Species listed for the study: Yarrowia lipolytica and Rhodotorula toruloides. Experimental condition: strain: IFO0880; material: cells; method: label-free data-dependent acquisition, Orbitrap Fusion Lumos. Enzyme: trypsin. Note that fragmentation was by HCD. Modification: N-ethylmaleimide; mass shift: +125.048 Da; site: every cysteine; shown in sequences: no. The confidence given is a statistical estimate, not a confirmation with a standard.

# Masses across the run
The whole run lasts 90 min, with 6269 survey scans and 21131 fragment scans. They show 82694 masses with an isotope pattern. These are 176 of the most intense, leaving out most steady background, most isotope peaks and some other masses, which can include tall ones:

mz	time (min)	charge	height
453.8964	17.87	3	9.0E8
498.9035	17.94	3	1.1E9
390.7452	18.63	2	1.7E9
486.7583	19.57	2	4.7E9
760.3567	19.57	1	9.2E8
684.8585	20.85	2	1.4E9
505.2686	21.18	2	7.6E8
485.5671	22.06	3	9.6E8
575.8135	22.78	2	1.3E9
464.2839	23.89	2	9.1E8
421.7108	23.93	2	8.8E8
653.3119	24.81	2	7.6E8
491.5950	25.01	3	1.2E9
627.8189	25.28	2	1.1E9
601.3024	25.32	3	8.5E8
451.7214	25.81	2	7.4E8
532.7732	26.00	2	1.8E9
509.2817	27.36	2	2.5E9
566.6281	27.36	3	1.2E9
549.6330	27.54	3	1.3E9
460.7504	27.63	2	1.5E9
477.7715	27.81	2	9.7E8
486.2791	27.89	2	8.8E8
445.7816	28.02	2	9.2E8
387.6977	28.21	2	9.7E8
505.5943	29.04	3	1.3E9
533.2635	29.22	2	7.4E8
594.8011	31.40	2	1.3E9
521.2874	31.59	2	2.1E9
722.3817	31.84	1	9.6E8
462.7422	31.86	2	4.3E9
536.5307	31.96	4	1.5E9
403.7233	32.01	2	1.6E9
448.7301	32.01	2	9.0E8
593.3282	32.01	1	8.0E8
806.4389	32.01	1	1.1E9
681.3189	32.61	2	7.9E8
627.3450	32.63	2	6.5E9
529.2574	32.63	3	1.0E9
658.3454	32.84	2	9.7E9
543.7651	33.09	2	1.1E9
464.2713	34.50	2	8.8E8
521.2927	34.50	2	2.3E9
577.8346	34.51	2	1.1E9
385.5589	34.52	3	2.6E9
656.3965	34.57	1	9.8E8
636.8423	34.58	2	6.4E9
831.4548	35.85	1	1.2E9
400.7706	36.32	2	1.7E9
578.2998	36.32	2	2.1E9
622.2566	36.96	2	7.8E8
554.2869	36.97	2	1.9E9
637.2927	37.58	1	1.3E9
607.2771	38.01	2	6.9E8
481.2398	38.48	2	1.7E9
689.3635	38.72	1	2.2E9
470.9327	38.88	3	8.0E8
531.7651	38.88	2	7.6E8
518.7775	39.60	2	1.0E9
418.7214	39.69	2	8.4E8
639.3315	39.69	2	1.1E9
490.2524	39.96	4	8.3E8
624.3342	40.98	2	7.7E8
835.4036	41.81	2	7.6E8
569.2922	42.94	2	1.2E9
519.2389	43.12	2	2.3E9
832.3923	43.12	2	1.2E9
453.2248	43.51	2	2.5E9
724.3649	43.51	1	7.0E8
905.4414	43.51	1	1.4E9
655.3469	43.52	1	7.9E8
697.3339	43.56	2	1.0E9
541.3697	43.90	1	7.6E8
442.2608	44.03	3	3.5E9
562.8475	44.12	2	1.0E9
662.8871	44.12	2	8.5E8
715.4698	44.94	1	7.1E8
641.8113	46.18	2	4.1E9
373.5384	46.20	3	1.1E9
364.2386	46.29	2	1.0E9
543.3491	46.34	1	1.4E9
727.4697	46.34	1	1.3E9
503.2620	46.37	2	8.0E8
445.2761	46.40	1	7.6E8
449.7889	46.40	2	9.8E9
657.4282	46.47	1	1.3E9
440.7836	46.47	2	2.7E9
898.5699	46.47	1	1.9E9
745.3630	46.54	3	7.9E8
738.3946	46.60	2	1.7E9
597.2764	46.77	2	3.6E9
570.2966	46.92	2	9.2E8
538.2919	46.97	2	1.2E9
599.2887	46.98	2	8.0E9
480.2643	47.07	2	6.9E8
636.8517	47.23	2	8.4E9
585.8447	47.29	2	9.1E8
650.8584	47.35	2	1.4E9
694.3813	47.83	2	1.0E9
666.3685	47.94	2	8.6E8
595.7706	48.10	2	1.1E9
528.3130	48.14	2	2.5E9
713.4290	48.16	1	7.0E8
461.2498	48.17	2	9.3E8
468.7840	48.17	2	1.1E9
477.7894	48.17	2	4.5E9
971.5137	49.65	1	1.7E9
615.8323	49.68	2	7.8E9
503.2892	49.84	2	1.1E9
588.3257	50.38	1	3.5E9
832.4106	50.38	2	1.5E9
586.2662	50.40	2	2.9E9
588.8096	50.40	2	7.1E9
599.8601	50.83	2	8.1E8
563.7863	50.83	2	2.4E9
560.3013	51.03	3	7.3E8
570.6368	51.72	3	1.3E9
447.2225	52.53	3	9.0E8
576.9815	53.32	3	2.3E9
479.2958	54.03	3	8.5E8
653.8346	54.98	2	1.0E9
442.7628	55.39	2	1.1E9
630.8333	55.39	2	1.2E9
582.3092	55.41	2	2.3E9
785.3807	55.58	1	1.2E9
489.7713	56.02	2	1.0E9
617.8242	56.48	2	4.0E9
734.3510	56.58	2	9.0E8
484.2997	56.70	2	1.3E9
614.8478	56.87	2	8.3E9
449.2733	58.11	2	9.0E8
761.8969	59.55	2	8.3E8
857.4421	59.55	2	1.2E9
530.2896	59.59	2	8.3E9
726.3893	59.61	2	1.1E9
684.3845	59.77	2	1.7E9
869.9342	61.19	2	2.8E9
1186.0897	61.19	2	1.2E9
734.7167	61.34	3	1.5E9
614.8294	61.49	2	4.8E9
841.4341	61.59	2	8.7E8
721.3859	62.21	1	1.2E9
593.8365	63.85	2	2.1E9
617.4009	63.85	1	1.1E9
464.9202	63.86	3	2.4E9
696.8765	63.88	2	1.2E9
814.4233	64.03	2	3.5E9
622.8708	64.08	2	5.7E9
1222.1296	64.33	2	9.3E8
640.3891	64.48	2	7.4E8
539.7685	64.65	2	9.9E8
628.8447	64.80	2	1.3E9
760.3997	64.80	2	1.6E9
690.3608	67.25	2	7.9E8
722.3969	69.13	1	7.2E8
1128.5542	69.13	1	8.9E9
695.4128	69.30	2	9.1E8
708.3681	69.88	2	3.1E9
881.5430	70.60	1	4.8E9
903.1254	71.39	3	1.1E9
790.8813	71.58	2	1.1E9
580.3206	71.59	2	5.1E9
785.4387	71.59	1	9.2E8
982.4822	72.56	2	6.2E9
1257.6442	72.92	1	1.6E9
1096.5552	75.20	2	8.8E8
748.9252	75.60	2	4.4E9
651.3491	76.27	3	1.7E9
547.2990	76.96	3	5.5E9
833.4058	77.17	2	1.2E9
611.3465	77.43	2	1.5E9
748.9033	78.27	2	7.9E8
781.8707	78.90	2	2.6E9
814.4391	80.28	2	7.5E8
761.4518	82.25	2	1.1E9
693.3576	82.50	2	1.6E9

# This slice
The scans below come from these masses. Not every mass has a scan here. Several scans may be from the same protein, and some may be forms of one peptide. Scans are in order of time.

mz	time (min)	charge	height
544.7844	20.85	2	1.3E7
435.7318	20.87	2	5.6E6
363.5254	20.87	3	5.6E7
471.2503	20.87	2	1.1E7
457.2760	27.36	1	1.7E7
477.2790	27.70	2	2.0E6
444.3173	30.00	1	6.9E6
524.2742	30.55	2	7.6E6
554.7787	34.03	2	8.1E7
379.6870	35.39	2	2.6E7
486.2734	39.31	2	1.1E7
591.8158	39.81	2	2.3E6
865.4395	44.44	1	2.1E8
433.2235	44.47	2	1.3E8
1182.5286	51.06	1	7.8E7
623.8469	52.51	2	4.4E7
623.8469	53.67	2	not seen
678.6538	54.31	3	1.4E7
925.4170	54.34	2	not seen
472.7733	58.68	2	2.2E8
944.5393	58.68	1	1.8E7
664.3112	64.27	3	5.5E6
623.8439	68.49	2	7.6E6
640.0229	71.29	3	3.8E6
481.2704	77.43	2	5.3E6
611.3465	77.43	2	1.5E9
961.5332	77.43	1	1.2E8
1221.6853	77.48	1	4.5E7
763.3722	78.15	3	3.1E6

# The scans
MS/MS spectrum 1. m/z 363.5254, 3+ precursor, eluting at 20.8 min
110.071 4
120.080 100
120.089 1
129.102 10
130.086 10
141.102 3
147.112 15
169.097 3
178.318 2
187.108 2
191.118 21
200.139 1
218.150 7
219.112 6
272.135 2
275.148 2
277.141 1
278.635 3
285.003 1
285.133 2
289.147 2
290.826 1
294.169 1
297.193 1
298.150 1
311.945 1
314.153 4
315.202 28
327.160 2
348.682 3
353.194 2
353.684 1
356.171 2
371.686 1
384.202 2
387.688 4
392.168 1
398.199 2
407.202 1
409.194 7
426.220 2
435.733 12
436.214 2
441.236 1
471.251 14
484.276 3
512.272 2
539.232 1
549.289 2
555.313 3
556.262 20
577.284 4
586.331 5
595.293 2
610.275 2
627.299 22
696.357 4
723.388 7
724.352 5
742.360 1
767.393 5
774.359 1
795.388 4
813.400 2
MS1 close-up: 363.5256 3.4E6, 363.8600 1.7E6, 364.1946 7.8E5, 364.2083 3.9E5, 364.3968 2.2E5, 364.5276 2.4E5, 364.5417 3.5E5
Labelled peaks: 147.112 y1, 218.150 y2, 315.202 y3, 586.331 y5, 723.388 y6, 435.733 y7^2+, 290.826 y7^3+, 471.251 y8^2+, 219.112 b2, 387.688 b6^2+, 436.214 b7^2+, 129.102 y1-H2O, 130.086 y1-NH3, 200.139 y2-H2O, 297.193 y3-H2O, 353.194 y6-H2O^2+, 353.684 y6-NH3^2+, 191.118 a2, 141.102 internal PA-CO, 169.097 internal PA, 272.135 internal RD, 285.133 internal FH, 294.169 internal HR, 356.171 internal AFH, 409.194 internal HRD, 441.236 internal FHR, 512.272 internal AFHR, 556.262 internal FHRD, 110.071 imm H, 120.080 imm F
Top candidate: FAFHRDPAK
P(correct): 99%
Protein: VLRF1 domain-containing protein (FGENESH: predicted gene_16.80, A0A0K3CQB2)

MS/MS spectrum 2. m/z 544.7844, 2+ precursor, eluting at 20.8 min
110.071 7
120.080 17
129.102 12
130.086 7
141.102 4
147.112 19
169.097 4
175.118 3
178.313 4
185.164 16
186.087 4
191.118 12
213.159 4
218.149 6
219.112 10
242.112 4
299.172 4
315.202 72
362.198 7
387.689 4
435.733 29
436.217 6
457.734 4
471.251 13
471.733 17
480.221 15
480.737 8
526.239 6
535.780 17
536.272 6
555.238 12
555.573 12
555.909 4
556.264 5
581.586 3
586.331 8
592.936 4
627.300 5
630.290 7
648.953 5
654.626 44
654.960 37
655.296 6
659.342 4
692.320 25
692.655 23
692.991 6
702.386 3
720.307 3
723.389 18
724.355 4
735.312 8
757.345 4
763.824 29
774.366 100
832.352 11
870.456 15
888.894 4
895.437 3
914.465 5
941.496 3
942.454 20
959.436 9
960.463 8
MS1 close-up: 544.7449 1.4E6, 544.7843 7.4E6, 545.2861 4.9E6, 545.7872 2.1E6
Same neutral mass as scan 1, in a different charge state and at about the same time. The peaks in common include scan 1's b7^2+, y1, y2, y3, y5, y6, y7^2+ and y8^2+.
Labelled peaks: 147.112 y1, 218.149 y2, 315.202 y3, 586.331 y5, 723.389 y6, 362.198 y6^2+, 870.456 y7, 435.733 y7^2+, 941.496 y8, 471.251 y8^2+, 219.112 b2, 659.342 b5, 774.366 b6, 387.689 b6^2+, 436.217 b7^2+, 942.454 b8, 471.733 b8^2+, 129.102 y1-H2O, 130.086 y1-NH3, 757.345 b6-NH3, 191.118 a2, 914.465 a8, 535.780 precursor-H2O^2+, 536.272 precursor-NH3^2+, 141.102 internal PA-CO, 169.097 internal PA, 556.264 internal FHRD, 110.071 imm H, 120.080 imm F
Top candidate: FAFHRDPAK
P(correct): 99%
Protein: VLRF1 domain-containing protein (FGENESH: predicted gene_16.80, A0A0K3CQB2)

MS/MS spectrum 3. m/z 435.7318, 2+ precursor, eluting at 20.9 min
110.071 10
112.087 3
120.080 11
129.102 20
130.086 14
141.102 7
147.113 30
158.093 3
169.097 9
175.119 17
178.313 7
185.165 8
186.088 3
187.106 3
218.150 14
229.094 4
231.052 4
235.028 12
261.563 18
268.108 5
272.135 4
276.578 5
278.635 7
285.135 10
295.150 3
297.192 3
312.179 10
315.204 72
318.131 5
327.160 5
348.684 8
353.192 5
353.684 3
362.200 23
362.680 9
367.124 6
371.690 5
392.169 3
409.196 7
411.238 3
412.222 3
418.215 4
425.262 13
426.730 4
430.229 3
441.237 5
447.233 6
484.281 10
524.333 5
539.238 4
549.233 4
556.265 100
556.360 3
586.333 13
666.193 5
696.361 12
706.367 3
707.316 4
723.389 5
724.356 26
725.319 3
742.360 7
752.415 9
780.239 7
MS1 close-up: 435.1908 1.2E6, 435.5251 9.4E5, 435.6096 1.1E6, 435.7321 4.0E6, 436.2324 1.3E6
Relative to scan 2, the neutral mass is about 218.11 Da lighter. The two peak together, so the shorter may have broken off the longer in the ion source. Shared peaks include scan 2's y1, y2, y3, y5, y6 and y6^2+. Moved by the same mass, divided by the ion's charge: that scan's b5 to 441.237 (b3 here), b6 to 556.265 (b4 here), b6^2+ to 278.635 (b4^2+ here), b7^2+ to 327.160 (b5^2+ here), b8 to 724.356 (b6 here).
Labelled peaks: 147.113 y1, 218.150 y2, 315.204 y3, 430.229 y4, 586.333 y5, 723.389 y6, 362.200 y6^2+, 285.135 b2, 441.237 b3, 556.265 b4, 278.635 b4^2+, 327.160 b5^2+, 724.356 b6, 362.680 b6^2+, 129.102 y1-H2O, 130.086 y1-NH3, 297.192 y3-H2O, 412.222 y4-H2O, 706.367 y6-NH3, 353.192 y6-H2O^2+, 353.684 y6-NH3^2+, 539.238 b4-NH3, 696.361 a6, 426.730 precursor-H2O^2+, 141.102 internal PA-CO, 169.097 internal PA, 272.135 internal RD, 409.196 internal HRD, 110.071 imm H, 112.087 imm R-NH3, 120.080 imm F
Top candidate: FHRDPAK
P(correct): 99%
Protein: VLRF1 domain-containing protein (FGENESH: predicted gene_16.80, A0A0K3CQB2)

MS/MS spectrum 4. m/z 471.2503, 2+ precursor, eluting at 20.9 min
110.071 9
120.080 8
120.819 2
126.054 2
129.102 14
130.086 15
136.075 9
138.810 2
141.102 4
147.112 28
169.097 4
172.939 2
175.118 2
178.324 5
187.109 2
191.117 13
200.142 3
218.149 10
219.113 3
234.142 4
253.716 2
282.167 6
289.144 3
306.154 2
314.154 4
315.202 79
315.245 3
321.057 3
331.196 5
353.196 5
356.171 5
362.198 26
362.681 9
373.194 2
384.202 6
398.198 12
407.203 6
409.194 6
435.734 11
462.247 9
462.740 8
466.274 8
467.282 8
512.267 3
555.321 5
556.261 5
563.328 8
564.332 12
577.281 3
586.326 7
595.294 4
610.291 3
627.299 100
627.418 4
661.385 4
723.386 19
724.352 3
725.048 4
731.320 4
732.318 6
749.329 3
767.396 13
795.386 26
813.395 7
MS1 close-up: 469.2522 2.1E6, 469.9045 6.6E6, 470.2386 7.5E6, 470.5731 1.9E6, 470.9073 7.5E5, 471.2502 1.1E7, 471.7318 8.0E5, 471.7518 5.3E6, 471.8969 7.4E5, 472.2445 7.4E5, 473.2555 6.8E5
Against scan 3, the neutral mass is about 71.04 Da heavier. The two peak together, so the shorter may have broken off the longer in the ion source. Recurring here: that scan's y1, y2, y3, y5, y6 and y6^2+. Shifted by that mass, divided by the ion's charge: scan 3's b2 to 356.171 (b3 here), b3 to 512.267 (b4 here), b4 to 627.299 (b5 here), b4^2+ to 314.154 (b5^2+ here), b5^2+ to 362.681 (b6^2+ here).
Labelled peaks: 147.112 y1, 218.149 y2, 315.202 y3, 586.326 y5, 723.386 y6, 362.198 y6^2+, 435.734 y7^2+, 219.113 b2, 356.171 b3, 512.267 b4, 627.299 b5, 314.154 b5^2+, 724.352 b6, 362.681 b6^2+, 795.386 b7, 398.198 b7^2+, 129.102 y1-H2O, 130.086 y1-NH3, 353.196 y6-H2O^2+, 191.117 a2, 767.396 a7, 462.247 precursor-H2O^2+, 462.740 precursor-NH3^2+, 141.102 internal PA-CO, 169.097 internal PA, 409.194 internal HRD, 556.261 internal FHRD, 110.071 imm H, 120.080 imm F
Top candidate: AFHRDPAK
P(correct): 99%
Protein: VLRF1 domain-containing protein (FGENESH: predicted gene_16.80, A0A0K3CQB2)

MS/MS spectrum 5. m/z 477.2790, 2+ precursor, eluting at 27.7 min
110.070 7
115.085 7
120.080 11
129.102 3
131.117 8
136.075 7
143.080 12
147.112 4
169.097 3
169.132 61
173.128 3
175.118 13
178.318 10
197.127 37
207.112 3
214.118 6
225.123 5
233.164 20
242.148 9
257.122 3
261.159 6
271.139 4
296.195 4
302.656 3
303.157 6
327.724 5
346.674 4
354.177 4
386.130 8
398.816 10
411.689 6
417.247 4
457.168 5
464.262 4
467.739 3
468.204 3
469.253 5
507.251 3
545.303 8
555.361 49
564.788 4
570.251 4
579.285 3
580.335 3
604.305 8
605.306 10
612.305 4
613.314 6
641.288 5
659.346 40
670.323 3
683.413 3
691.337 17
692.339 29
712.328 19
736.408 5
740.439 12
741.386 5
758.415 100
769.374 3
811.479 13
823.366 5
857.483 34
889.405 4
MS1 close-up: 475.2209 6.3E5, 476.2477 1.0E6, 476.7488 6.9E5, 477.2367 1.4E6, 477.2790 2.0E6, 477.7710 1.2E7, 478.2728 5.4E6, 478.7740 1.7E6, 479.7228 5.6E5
Labelled peaks: 175.118 y1, 555.361 y5, 683.413 y6, 740.439 y7, 811.479 y8, 143.080 b2, 214.118 b3, 271.139 b4, 115.085 a2
Top candidate: AAAGQPALVR
P(correct): 99%
Protein: VLRF1 domain-containing protein (FGENESH: predicted gene_16.80, A0A0K3CQB2)

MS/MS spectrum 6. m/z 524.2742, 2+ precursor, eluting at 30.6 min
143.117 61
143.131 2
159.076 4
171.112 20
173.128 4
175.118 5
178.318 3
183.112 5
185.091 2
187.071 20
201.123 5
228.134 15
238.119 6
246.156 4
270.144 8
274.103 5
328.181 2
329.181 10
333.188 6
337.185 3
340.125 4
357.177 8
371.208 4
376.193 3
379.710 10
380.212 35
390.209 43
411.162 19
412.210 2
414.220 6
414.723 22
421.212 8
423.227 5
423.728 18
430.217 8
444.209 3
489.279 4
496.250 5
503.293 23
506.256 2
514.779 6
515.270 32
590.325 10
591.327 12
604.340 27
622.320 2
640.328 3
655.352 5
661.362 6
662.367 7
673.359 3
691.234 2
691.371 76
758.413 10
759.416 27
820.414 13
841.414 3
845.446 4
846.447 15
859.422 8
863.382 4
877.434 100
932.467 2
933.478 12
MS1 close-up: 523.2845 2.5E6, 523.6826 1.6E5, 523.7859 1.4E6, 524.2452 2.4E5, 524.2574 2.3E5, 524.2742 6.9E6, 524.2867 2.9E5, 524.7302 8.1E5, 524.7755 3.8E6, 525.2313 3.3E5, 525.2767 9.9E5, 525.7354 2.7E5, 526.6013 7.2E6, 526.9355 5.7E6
Labelled peaks: 175.118 y1, 246.156 y2, 333.188 y3, 390.209 y4, 503.293 y5, 604.340 y6, 691.371 y7, 820.414 y8, 877.434 y9, 171.112 b2, 228.134 b3, 357.177 b4, 444.209 b5, 673.359 y7-H2O, 337.185 y7-H2O^2+, 859.422 y9-H2O, 430.217 y9-H2O^2+, 640.328 b7-H2O, 143.117 a2, 329.181 a4, 515.270 precursor-H2O^2+, 159.076 internal SA, 187.071 internal GE, 274.103 internal GES
Top candidate: GLGESTIGSAR
P(correct): 99%
Protein: Proteophosphoglycan ppg4 (AAT19DRAFT_15925, A0A2T0A579)
Probable co-eluting peptide: LSSPATLNSR, 2+, precursor 523.28. Ions: 201.123 b2, 376.193 y3, 489.279 y4, 590.325 y5, 661.362 y6, 758.413 y7, 845.446 y8

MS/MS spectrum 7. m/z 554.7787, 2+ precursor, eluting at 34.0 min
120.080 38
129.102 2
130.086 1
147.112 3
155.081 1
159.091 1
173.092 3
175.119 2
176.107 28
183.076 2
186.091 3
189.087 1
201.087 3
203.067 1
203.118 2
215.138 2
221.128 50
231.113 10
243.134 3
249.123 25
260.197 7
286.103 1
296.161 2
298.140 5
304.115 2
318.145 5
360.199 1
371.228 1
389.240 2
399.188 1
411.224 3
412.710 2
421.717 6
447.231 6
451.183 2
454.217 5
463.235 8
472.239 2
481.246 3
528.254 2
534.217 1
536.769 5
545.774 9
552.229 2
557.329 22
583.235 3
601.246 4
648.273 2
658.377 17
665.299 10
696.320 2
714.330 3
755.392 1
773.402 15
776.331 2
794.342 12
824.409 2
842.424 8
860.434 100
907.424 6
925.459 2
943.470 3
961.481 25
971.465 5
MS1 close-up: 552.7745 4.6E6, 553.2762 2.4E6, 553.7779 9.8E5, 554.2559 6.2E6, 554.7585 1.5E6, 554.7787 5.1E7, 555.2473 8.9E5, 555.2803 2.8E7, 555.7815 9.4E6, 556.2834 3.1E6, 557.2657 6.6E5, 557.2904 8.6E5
Labelled peaks: 147.112 y1, 260.197 y2, 389.240 y3, 557.329 y5, 658.377 y6, 773.402 y7, 860.434 y8, 961.481 y9, 481.246 y9^2+, 249.123 b2, 451.183 b4, 552.229 b5, 129.102 y1-H2O, 130.086 y1-NH3, 371.228 y3-H2O, 755.392 y7-H2O, 842.424 y8-H2O, 421.717 y8-H2O^2+, 943.470 y9-H2O, 472.239 y9-H2O^2+, 231.113 b2-H2O, 318.145 b3-H2O, 534.217 b5-H2O, 221.128 a2, 545.774 precursor-H2O^2+, 173.092 internal AE-CO, 183.076 internal AE-H2O, 189.087 internal TS, 201.087 internal AE, 203.067 internal SD, 215.138 internal EI-CO, 243.134 internal EI, 286.103 internal TSD-H2O, 298.140 internal PAE, 304.115 internal TSD, 399.188 internal TPAE, 411.224 internal PAEI, 120.080 imm F
Top candidate: FTSDTPAEIK
P(correct): 99%
Protein: C-1-tetrahydrofolate synthase, cytoplasmic (AAT19DRAFT_15366, A0A2T0A717)

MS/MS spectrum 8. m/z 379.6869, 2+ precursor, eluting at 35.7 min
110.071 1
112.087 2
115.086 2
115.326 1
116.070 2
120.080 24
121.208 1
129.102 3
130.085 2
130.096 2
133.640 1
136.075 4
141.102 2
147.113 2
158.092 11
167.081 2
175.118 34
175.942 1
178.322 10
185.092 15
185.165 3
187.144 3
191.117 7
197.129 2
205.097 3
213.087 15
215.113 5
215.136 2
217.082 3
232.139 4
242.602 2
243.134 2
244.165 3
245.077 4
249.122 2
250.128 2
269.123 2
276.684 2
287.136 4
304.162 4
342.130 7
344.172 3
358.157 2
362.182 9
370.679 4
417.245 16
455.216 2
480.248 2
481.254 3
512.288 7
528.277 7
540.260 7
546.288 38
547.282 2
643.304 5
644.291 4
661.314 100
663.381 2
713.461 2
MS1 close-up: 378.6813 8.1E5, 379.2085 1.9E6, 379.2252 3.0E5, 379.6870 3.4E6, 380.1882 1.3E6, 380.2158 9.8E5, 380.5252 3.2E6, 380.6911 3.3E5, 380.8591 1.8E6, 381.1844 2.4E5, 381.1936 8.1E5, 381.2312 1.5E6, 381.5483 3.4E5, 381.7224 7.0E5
Labelled peaks: 147.113 y1, 417.245 y4, 546.288 y5, 661.314 y6, 213.087 b2, 342.130 b3, 129.102 y1-H2O, 130.085 y1-NH3, 528.277 y5-H2O, 643.304 y6-H2O, 644.291 y6-NH3, 185.092 a2, 370.679 precursor-H2O^2+, 217.082 internal DE-CO, 245.077 internal DE
Top candidate: PDEQAAK
P(correct): 70%
Could also be: other [30%]
Protein: ATP-dependent DNA helicase (RHTO0S_01e05886g, A0A061AF11), if the peptide is right

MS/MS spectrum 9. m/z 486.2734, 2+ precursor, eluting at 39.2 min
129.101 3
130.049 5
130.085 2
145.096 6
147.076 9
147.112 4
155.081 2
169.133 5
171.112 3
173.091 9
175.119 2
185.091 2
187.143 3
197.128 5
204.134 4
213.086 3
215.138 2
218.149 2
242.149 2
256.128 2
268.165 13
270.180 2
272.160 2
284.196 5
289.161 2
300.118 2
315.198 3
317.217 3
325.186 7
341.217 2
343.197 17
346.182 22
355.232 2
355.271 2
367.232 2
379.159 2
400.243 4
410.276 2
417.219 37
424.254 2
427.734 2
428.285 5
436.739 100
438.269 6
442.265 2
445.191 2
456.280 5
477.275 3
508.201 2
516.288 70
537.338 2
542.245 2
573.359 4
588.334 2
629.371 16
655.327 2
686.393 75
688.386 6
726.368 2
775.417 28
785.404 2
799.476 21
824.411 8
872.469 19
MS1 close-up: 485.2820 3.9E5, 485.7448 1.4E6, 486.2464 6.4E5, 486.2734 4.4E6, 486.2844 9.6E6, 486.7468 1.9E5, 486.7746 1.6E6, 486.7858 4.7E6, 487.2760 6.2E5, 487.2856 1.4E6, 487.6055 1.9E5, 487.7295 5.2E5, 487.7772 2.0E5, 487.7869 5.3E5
Labelled peaks: 147.112 y1, 218.149 y2, 573.359 y5, 688.386 y6, 775.417 y7, 872.469 y8, 436.739 y8^2+, 197.128 b2, 129.101 y1-H2O, 130.085 y1-NH3, 442.265 y4-H2O, 427.734 y8-H2O^2+, 169.133 a2, 300.118 internal PSD, 445.191 internal SDIE, 542.245 internal PSDIE, 655.327 internal PSDIEI
Top candidate: VPSDIEIAK
P(correct): 99%
Protein: C-1-tetrahydrofolate synthase, cytoplasmic (AAT19DRAFT_15366, A0A2T0A717)
Probable co-eluting peptide: ATIGIVAGGGR, 2+, precursor 486.28. Ions: 173.091 b2, 175.119 y1, 289.161 y3, 343.197 b4, 346.182 y4, 417.219 y5, 456.280 b5, 516.288 y6, 629.371 y7, 686.393 y8, 799.476 y9

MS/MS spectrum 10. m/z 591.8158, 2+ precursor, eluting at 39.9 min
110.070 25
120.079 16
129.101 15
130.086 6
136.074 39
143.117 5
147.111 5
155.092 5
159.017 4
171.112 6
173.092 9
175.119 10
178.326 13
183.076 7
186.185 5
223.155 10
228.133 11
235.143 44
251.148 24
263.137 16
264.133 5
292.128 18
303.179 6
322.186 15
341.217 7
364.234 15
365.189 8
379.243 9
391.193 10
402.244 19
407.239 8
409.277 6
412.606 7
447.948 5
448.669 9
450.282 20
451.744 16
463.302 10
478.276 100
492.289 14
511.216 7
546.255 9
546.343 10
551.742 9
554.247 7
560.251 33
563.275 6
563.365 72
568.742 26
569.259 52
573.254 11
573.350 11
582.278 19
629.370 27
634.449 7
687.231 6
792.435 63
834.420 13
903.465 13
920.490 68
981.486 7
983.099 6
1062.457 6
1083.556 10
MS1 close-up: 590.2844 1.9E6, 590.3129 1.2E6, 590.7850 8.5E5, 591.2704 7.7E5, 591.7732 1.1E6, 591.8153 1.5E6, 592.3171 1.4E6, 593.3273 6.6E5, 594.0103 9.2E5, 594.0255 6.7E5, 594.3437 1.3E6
Labelled peaks: 175.119 y1, 303.179 y2, 402.244 y3, 629.370 y5, 792.435 y6, 920.490 y7, 1083.556 y8, 263.137 b2, 391.193 b3, 903.465 y7-NH3, 235.143 a2, 341.217 internal IVQ, 136.074 imm Y
Top candidate: VYQYNIVQR
P(correct): 99%
Protein: ATP-dependent DNA helicase (RHTO0S_01e05886g, A0A061AF11)

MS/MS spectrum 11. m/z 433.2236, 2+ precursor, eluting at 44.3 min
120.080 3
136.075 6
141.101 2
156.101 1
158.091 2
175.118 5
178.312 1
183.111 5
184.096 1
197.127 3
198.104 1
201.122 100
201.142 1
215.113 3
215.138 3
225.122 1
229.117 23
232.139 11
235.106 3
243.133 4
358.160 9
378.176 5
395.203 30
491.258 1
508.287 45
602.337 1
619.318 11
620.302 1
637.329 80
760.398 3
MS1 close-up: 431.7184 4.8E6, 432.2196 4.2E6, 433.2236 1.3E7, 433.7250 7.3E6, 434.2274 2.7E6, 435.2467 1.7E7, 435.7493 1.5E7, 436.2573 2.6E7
Labelled peaks: 175.118 y1, 232.139 y2, 395.203 y3, 508.287 y4, 637.329 y5, 229.117 b2, 358.160 b3, 158.091 y1-NH3, 215.113 y2-NH3, 378.176 y3-NH3, 491.258 y4-NH3, 619.318 y5-H2O, 620.302 y5-NH3, 201.122 a2, 215.138 internal LE-CO, 225.122 internal LE-H2O, 243.133 internal LE, 136.075 imm Y
Top candidate: DLELYGR
P(correct): 99%
Protein: C-1-tetrahydrofolate synthase, cytoplasmic (AAT19DRAFT_15366, A0A2T0A717)

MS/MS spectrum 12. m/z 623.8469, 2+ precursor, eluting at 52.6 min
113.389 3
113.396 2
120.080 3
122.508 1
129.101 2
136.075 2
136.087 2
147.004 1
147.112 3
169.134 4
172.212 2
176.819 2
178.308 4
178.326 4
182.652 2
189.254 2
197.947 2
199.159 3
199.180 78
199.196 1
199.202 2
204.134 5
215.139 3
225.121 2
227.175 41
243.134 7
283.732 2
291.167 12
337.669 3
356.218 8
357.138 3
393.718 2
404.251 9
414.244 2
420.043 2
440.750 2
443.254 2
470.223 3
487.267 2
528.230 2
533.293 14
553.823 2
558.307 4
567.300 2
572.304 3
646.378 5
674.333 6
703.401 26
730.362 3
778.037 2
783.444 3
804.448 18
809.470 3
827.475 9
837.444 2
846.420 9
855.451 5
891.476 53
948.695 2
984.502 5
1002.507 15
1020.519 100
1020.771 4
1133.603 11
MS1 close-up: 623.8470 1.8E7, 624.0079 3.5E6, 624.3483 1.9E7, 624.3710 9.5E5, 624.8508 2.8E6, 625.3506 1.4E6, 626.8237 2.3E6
Labelled peaks: 147.112 y1, 204.134 y2, 291.167 y3, 404.251 y4, 533.293 y5, 646.378 y6, 703.401 y7, 804.448 y8, 891.476 y9, 1020.519 y10, 1133.603 y11, 567.300 y11^2+, 227.175 b2, 356.218 b3, 443.254 b4, 129.101 y1-H2O, 393.718 y8-H2O^2+, 1002.507 y10-H2O, 558.307 y11-H2O^2+, 199.180 a2, 215.139 internal LE-CO, 225.121 internal LE-H2O, 243.134 internal LE
Top candidate: LLESTGIEISGK
P(correct): 99%
Protein: C-1-tetrahydrofolate synthase, cytoplasmic (AAT19DRAFT_15366, A0A2T0A717)

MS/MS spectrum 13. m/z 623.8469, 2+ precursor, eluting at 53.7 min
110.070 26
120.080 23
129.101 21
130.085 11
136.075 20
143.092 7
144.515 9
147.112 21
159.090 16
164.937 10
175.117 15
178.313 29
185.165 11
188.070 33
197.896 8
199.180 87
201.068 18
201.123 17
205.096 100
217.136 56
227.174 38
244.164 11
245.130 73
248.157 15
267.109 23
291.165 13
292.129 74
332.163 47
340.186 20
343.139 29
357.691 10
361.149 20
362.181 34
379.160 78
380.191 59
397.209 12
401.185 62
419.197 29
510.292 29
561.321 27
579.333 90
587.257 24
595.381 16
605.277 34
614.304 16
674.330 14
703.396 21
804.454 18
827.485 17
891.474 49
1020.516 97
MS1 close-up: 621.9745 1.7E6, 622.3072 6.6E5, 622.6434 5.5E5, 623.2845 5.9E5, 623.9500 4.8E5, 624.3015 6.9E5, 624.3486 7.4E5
The same precursor as scan 12. The peaks in common include that scan's b2, y1, y3, y7, y9 and y10.
Labelled peaks: 147.112 y1, 291.165 y3, 703.396 y7, 891.474 y9, 1020.516 y10, 227.174 b2, 129.101 y1-H2O, 130.085 y1-NH3, 199.180 a2
Top candidate: LLESTGIEISGK
P(correct): 99%
Protein: C-1-tetrahydrofolate synthase, cytoplasmic (AAT19DRAFT_15366, A0A2T0A717)

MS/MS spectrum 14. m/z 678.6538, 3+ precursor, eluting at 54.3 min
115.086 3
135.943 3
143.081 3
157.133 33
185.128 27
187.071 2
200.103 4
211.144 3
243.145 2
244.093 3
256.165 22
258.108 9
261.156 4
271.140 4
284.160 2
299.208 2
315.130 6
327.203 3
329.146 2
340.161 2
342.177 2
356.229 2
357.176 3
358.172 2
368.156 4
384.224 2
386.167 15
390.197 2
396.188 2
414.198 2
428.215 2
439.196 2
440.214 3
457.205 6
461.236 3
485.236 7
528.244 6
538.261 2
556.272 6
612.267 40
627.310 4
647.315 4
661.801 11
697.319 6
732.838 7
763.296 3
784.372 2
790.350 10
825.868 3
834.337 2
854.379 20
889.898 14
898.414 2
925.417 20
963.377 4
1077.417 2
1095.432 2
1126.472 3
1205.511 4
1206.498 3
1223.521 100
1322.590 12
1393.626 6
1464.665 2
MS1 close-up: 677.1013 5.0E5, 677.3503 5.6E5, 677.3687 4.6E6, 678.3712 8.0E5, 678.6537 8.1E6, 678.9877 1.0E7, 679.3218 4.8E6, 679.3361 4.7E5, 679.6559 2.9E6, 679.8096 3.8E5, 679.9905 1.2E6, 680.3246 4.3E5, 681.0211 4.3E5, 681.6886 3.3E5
Labelled peaks: 261.156 y3, 390.197 y4, 461.236 y5, 647.315 y6, 784.372 y7, 898.414 y8, 1126.472 y9, 1223.521 y10, 612.267 y10^2+, 1322.590 y11, 661.801 y11^2+, 1393.626 y12, 697.319 y12^2+, 1464.665 y13, 732.838 y13^2+, 790.350 y14^2+, 825.868 y15^2+, 854.379 y16^2+, 889.898 y17^2+, 925.417 y18^2+, 185.128 b2, 256.165 b3, 327.203 b4, 384.224 b5, 243.145 y3-H2O, 1205.511 y10-H2O, 1206.498 y10-NH3, 157.133 a2, 299.208 a4, 356.229 a5, 115.086 internal AA-CO, 143.081 internal AA, 187.071 internal AD, 200.103 internal AAG, 244.093 internal GAD, 258.108 internal ADA, 271.140 internal AAGA, 315.130 internal AGAD, 329.146 internal ADAA, 357.176 internal DAAV, 763.296 internal PCNHW, 834.337 internal PCNHWA
Top candidate: ALAAGADAAVPCNHWAEGGK
P(correct): 99%
Protein: C-1-tetrahydrofolate synthase, cytoplasmic (AAT19DRAFT_15366, A0A2T0A717)

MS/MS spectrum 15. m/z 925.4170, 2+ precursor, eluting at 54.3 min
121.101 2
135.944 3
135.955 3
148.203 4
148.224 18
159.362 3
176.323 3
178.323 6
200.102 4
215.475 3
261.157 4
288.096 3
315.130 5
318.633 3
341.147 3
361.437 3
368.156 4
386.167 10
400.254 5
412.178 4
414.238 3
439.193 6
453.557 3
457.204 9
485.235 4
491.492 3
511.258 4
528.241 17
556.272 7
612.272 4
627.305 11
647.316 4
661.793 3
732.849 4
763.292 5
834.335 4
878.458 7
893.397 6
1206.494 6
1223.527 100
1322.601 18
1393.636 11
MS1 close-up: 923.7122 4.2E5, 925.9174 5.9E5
Compared with scan 14, this peptide measures about 184.12 Da lighter. Recurring here: scan 14's y3, y6, y10, y10^2+, y11, y11^2+, y12 and y13^2+. Moved by the same mass: scan 14's b5 to 200.102 (b3 here).
Labelled peaks: 261.157 y3, 647.316 y6, 1223.527 y10, 612.272 y10^2+, 1322.601 y11, 661.793 y11^2+, 1393.636 y12, 732.849 y13^2+, 200.102 b3, 386.167 b5, 457.204 b6, 528.241 b7, 627.305 b8, 1206.494 y10-NH3, 368.156 b5-H2O, 439.193 b6-H2O, 315.130 internal AGAD, 834.335 internal PCNHWA
Top candidate: AAGADAAVPCNHWAEGGK
P(correct): 90%
Protein: C-1-tetrahydrofolate synthase, cytoplasmic (AAT19DRAFT_15366, A0A2T0A717)

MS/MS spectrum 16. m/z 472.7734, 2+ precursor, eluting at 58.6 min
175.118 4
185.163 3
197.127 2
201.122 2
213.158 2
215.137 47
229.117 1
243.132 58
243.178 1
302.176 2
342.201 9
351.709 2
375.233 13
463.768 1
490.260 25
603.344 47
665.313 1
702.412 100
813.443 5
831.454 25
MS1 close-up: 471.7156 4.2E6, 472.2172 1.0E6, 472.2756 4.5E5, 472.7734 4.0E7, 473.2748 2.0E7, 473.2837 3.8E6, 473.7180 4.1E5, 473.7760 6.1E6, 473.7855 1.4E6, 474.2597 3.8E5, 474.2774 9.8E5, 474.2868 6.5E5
Labelled peaks: 175.118 y1, 375.233 y3, 490.260 y4, 603.344 y5, 302.176 y5^2+, 702.412 y6, 351.709 y6^2+, 831.454 y7, 243.132 b2, 342.201 b3, 813.443 y7-H2O, 215.137 a2, 463.768 precursor-H2O^2+, 185.163 internal VL-CO, 201.122 internal SL, 213.158 internal VL, 229.117 internal EV
Top candidate: LEVLDSLR
P(correct): 99%
Protein: C-1-tetrahydrofolate synthase, cytoplasmic (AAT19DRAFT_15366, A0A2T0A717)

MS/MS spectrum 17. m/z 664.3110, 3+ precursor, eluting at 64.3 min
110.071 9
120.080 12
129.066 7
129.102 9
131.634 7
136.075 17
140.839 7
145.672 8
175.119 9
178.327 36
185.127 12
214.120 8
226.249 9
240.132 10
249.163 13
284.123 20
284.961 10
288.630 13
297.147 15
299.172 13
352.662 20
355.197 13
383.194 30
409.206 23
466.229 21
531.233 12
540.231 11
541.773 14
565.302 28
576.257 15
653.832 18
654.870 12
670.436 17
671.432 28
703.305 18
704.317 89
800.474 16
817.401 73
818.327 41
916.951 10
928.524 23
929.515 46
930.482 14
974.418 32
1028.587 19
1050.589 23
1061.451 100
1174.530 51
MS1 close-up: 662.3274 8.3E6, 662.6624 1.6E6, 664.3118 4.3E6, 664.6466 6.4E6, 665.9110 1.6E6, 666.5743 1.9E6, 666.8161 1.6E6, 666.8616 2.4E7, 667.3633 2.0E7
Labelled peaks: 175.119 y1, 540.231 y3, 703.305 y4, 818.327 y5, 974.418 y7, 1061.451 y8, 531.233 y8^2+, 1174.530 y9, 576.257 b4, 288.630 b4^2+, 704.317 b5, 352.662 b5^2+, 817.401 b6, 409.206 b6^2+, 930.482 b7, 110.071 imm H, 120.080 imm F, 136.075 imm Y
Top candidate: HYFQQIISGVDYCHR
P(correct): 99%
Protein: non-specific serine/threonine protein kinase (FGENESH: predicted gene_9.87, A0A0K3CKC1)

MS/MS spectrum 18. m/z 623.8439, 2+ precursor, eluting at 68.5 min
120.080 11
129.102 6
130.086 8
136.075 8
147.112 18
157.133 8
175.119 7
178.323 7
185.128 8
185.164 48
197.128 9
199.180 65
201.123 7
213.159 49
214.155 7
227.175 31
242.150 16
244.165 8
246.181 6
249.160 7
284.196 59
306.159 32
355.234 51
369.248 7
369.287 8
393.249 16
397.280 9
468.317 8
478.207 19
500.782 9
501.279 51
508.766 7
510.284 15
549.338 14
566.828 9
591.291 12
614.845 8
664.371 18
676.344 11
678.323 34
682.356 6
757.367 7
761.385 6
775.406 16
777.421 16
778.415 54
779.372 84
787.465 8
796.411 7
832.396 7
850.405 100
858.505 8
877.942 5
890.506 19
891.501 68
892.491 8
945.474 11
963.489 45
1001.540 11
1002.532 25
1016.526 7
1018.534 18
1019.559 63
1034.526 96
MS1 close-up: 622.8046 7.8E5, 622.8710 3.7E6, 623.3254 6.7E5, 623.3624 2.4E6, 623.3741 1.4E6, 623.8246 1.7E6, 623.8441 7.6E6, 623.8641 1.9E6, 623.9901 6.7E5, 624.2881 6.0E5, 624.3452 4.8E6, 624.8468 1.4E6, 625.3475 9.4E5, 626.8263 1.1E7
Labelled peaks: 175.119 y1, 306.159 y2, 478.207 y4, 591.291 y5, 678.323 y6, 779.372 y7, 850.405 y8, 963.489 y9, 1034.526 y10, 213.159 b2, 284.196 b3, 397.280 b4, 468.317 b5, 832.396 y8-H2O, 945.474 y9-H2O, 1016.526 y10-H2O, 508.766 y10-H2O^2+, 185.164 a2, 369.287 a4, 157.133 internal LA-CO, 185.128 internal LA, 201.123 internal SL, 369.248 internal LALA
Top candidate: VLALATSLGDMR
P(correct): 99%
Protein: C-1-tetrahydrofolate synthase, cytoplasmic (AAT19DRAFT_15366, A0A2T0A717)

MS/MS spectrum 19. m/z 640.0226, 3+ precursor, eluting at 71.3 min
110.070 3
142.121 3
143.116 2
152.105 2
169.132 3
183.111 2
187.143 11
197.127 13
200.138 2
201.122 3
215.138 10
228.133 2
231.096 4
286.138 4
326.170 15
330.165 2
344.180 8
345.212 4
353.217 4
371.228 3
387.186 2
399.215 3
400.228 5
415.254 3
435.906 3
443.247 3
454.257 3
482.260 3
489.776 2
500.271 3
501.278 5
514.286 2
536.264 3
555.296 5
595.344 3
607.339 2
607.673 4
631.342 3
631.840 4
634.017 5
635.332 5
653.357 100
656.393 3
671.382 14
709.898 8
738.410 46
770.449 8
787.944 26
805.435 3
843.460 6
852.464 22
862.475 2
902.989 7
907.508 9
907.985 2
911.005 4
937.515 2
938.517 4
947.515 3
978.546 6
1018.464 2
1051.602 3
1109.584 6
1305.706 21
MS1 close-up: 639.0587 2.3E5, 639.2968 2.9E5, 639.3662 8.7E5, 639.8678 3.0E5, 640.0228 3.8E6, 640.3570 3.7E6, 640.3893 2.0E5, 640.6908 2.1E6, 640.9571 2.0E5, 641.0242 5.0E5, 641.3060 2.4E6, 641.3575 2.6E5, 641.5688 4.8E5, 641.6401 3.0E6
Labelled peaks: 400.228 y3, 501.278 y4, 671.382 y6, 770.449 y7, 907.508 y8, 454.257 y8^2+, 978.546 y9, 489.776 y9^2+, 1109.584 y10, 555.296 y10^2+, 1305.706 y12, 653.357 y12^2+, 709.898 y13^2+, 738.410 y14^2+, 787.944 y15^2+, 852.464 y16^2+, 902.989 y17^2+, 215.138 b2, 344.180 b3, 443.247 b4, 500.271 b5, 843.460 y16-H2O^2+, 197.127 b2-H2O, 326.170 b3-H2O, 482.260 b5-H2O, 595.344 b6-H2O, 187.143 a2, 415.254 a4, 634.017 precursor-H2O^3+, 231.096 internal TE, 286.138 internal EVG, 330.165 internal TEV, 371.228 internal VGLT, 387.186 internal TEVG, 536.264 internal PVMAH, 635.332 internal PVMAHV, 110.070 imm H
Top candidate: LTEVGIPVMAHVGLTPQR
P(correct): 99%
Protein: 3-methyl-2-oxobutanoate hydroxymethyltransferase (FGENESH: predicted gene_1.69, A0A0K3C5U5)

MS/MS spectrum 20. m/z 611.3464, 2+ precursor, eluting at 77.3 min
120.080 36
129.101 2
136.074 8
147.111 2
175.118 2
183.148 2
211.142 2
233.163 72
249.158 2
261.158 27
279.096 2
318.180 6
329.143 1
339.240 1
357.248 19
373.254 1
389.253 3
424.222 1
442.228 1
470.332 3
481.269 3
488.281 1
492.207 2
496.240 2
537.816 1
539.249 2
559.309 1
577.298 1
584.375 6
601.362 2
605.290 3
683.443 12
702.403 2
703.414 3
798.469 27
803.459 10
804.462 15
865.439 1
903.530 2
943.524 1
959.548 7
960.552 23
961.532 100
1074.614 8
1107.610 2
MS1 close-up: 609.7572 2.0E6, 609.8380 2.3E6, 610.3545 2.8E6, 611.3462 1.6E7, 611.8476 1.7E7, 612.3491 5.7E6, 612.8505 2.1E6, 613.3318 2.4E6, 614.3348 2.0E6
Labelled peaks: 147.111 y1, 357.248 y3, 470.332 y4, 584.375 y5, 683.443 y6, 798.469 y7, 961.532 y8, 481.269 y8^2+, 1074.614 y9, 537.816 y9^2+, 261.158 b2, 424.222 b3, 539.249 b4, 865.439 b7, 129.101 y1-H2O, 339.240 y3-H2O, 943.524 y8-H2O, 233.163 a2, 183.148 internal LP-CO, 211.142 internal LP, 279.096 internal YD, 329.143 internal DVN, 442.228 internal DVNL, 492.207 internal YDVN, 120.080 imm F, 136.074 imm Y
Top candidate: FLYDVNLPIK
P(correct): 99%
Protein: C-1-tetrahydrofolate synthase, cytoplasmic (AAT19DRAFT_15366, A0A2T0A717)
Probable co-eluting peptide: LFGVTTLDVVR, 2+, precursor 610.35. Ions: 175.118 y1, 318.180 b3, 373.254 y3, 488.281 y4, 601.362 y5, 803.459 y7, 959.548 y9

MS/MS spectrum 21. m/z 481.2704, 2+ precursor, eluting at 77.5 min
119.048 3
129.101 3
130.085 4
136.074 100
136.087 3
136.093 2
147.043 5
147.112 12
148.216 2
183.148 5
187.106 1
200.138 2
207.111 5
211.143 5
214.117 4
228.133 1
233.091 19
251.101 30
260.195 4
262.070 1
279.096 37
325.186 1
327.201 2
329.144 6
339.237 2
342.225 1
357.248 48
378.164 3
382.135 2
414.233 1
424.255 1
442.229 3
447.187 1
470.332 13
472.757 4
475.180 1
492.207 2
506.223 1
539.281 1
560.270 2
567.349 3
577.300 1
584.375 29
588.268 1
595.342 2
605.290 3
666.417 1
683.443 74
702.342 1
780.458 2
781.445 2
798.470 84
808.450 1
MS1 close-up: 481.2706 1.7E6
Compared with scan 20, the neutral mass is about 260.15 Da lighter. The two peak together, so the shorter may have broken off the longer in the ion source. Recurring here: scan 20's y1, y3, y4, y5, y6 and y7. Shifted by that mass: that scan's b4 to 279.096 (b2 here), b7 to 605.290 (b5 here).
Labelled peaks: 147.112 y1, 260.195 y2, 357.248 y3, 470.332 y4, 584.375 y5, 683.443 y6, 342.225 y6^2+, 798.470 y7, 279.096 b2, 378.164 b3, 492.207 b4, 605.290 b5, 702.342 b6, 129.101 y1-H2O, 130.085 y1-NH3, 339.237 y3-H2O, 567.349 y5-NH3, 666.417 y6-NH3, 780.458 y7-H2O, 781.445 y7-NH3, 475.180 b4-NH3, 588.268 b5-NH3, 251.101 a2, 577.300 a5, 472.757 precursor-NH3^2+, 183.148 internal LP-CO, 200.138 internal NL-CO, 211.143 internal LP, 214.117 internal VN, 228.133 internal NL, 325.186 internal NLP, 327.201 internal VNL, 329.144 internal DVN, 424.255 internal VNLP, 442.229 internal DVNL, 136.074 imm Y
Top candidate: YDVNLPIK
P(correct): 99%
Protein: C-1-tetrahydrofolate synthase, cytoplasmic (AAT19DRAFT_15366, A0A2T0A717)

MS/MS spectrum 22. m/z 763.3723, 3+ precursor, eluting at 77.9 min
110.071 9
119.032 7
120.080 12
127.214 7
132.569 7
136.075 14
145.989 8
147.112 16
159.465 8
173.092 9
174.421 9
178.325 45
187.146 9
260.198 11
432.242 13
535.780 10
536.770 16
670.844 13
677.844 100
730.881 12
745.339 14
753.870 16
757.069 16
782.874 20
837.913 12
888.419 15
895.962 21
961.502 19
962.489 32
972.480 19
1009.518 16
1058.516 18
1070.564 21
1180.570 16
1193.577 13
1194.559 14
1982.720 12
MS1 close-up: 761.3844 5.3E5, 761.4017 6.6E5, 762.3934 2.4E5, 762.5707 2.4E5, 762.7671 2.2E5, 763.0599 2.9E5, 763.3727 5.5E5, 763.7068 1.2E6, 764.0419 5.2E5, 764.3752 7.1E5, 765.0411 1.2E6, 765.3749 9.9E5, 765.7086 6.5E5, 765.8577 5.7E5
Labelled peaks: none made
Top candidate: unassigned

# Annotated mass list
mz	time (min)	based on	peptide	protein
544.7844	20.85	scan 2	FAFHRDPAK	VLRF1 domain-containing protein (A0A0K3CQB2)
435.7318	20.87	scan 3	FHRDPAK	VLRF1 domain-containing protein (A0A0K3CQB2)
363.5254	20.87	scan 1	FAFHRDPAK	VLRF1 domain-containing protein (A0A0K3CQB2)
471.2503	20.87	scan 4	AFHRDPAK	VLRF1 domain-containing protein (A0A0K3CQB2)
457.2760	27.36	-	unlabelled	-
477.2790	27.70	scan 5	AAAGQPALVR	VLRF1 domain-containing protein (A0A0K3CQB2)
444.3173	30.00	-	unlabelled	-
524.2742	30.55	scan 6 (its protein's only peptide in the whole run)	GLGESTIGSAR	Proteophosphoglycan ppg4 (A0A2T0A579) (rests on one peptide)
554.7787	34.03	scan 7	FTSDTPAEIK	C-1-tetrahydrofolate synthase, cytoplasmic (A0A2T0A717)
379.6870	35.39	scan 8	PDEQAAK (uncertain)	ATP-dependent DNA helicase (A0A061AF11), if the peptide is right
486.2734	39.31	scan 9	VPSDIEIAK	C-1-tetrahydrofolate synthase, cytoplasmic (A0A2T0A717)
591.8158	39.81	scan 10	VYQYNIVQR	ATP-dependent DNA helicase (A0A061AF11)
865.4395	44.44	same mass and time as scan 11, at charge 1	DLELYGR	C-1-tetrahydrofolate synthase, cytoplasmic (A0A2T0A717)
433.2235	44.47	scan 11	DLELYGR	C-1-tetrahydrofolate synthase, cytoplasmic (A0A2T0A717)
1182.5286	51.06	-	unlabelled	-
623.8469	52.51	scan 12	LLESTGIEISGK	C-1-tetrahydrofolate synthase, cytoplasmic (A0A2T0A717)
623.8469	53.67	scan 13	LLESTGIEISGK	C-1-tetrahydrofolate synthase, cytoplasmic (A0A2T0A717)
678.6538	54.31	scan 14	ALAAGADAAVPCNHWAEGGK	C-1-tetrahydrofolate synthase, cytoplasmic (A0A2T0A717)
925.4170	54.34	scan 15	AAGADAAVPCNHWAEGGK	C-1-tetrahydrofolate synthase, cytoplasmic (A0A2T0A717)
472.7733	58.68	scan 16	LEVLDSLR	C-1-tetrahydrofolate synthase, cytoplasmic (A0A2T0A717)
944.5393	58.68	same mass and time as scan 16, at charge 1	LEVLDSLR	C-1-tetrahydrofolate synthase, cytoplasmic (A0A2T0A717)
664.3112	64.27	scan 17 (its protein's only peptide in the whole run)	HYFQQIISGVDYCHR	non-specific serine/threonine protein kinase (A0A0K3CKC1) (rests on one peptide)
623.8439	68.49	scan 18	VLALATSLGDMR	C-1-tetrahydrofolate synthase, cytoplasmic (A0A2T0A717)
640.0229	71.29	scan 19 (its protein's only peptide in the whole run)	LTEVGIPVMAHVGLTPQR	3-methyl-2-oxobutanoate hydroxymethyltransferase (A0A0K3C5U5) (rests on one peptide)
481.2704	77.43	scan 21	YDVNLPIK	C-1-tetrahydrofolate synthase, cytoplasmic (A0A2T0A717)
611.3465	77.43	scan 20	FLYDVNLPIK	C-1-tetrahydrofolate synthase, cytoplasmic (A0A2T0A717)
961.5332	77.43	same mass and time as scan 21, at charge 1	YDVNLPIK	C-1-tetrahydrofolate synthase, cytoplasmic (A0A2T0A717)
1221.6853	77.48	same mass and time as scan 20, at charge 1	FLYDVNLPIK	C-1-tetrahydrofolate synthase, cytoplasmic (A0A2T0A717)
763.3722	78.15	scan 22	unlabelled	-

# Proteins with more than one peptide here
- Scans 1, 2, 3, 4 and 5: 4 peptides of VLRF1 domain-containing protein (FGENESH: predicted gene_16.80, A0A0K3CQB2). These scans cover residues 520-529 and 567-575 of its 694 residues.
- Scans 7, 9, 11, 12, 13, 14, 15, 16, 18, 20 and 21: 10 peptides of C-1-tetrahydrofolate synthase, cytoplasmic (AAT19DRAFT_15366, A0A2T0A717). These scans cover residues 225-236, 384-392, 412-418, 425-432, 640-651, 835-844, 850-869 and 890-899 of its 1010 residues.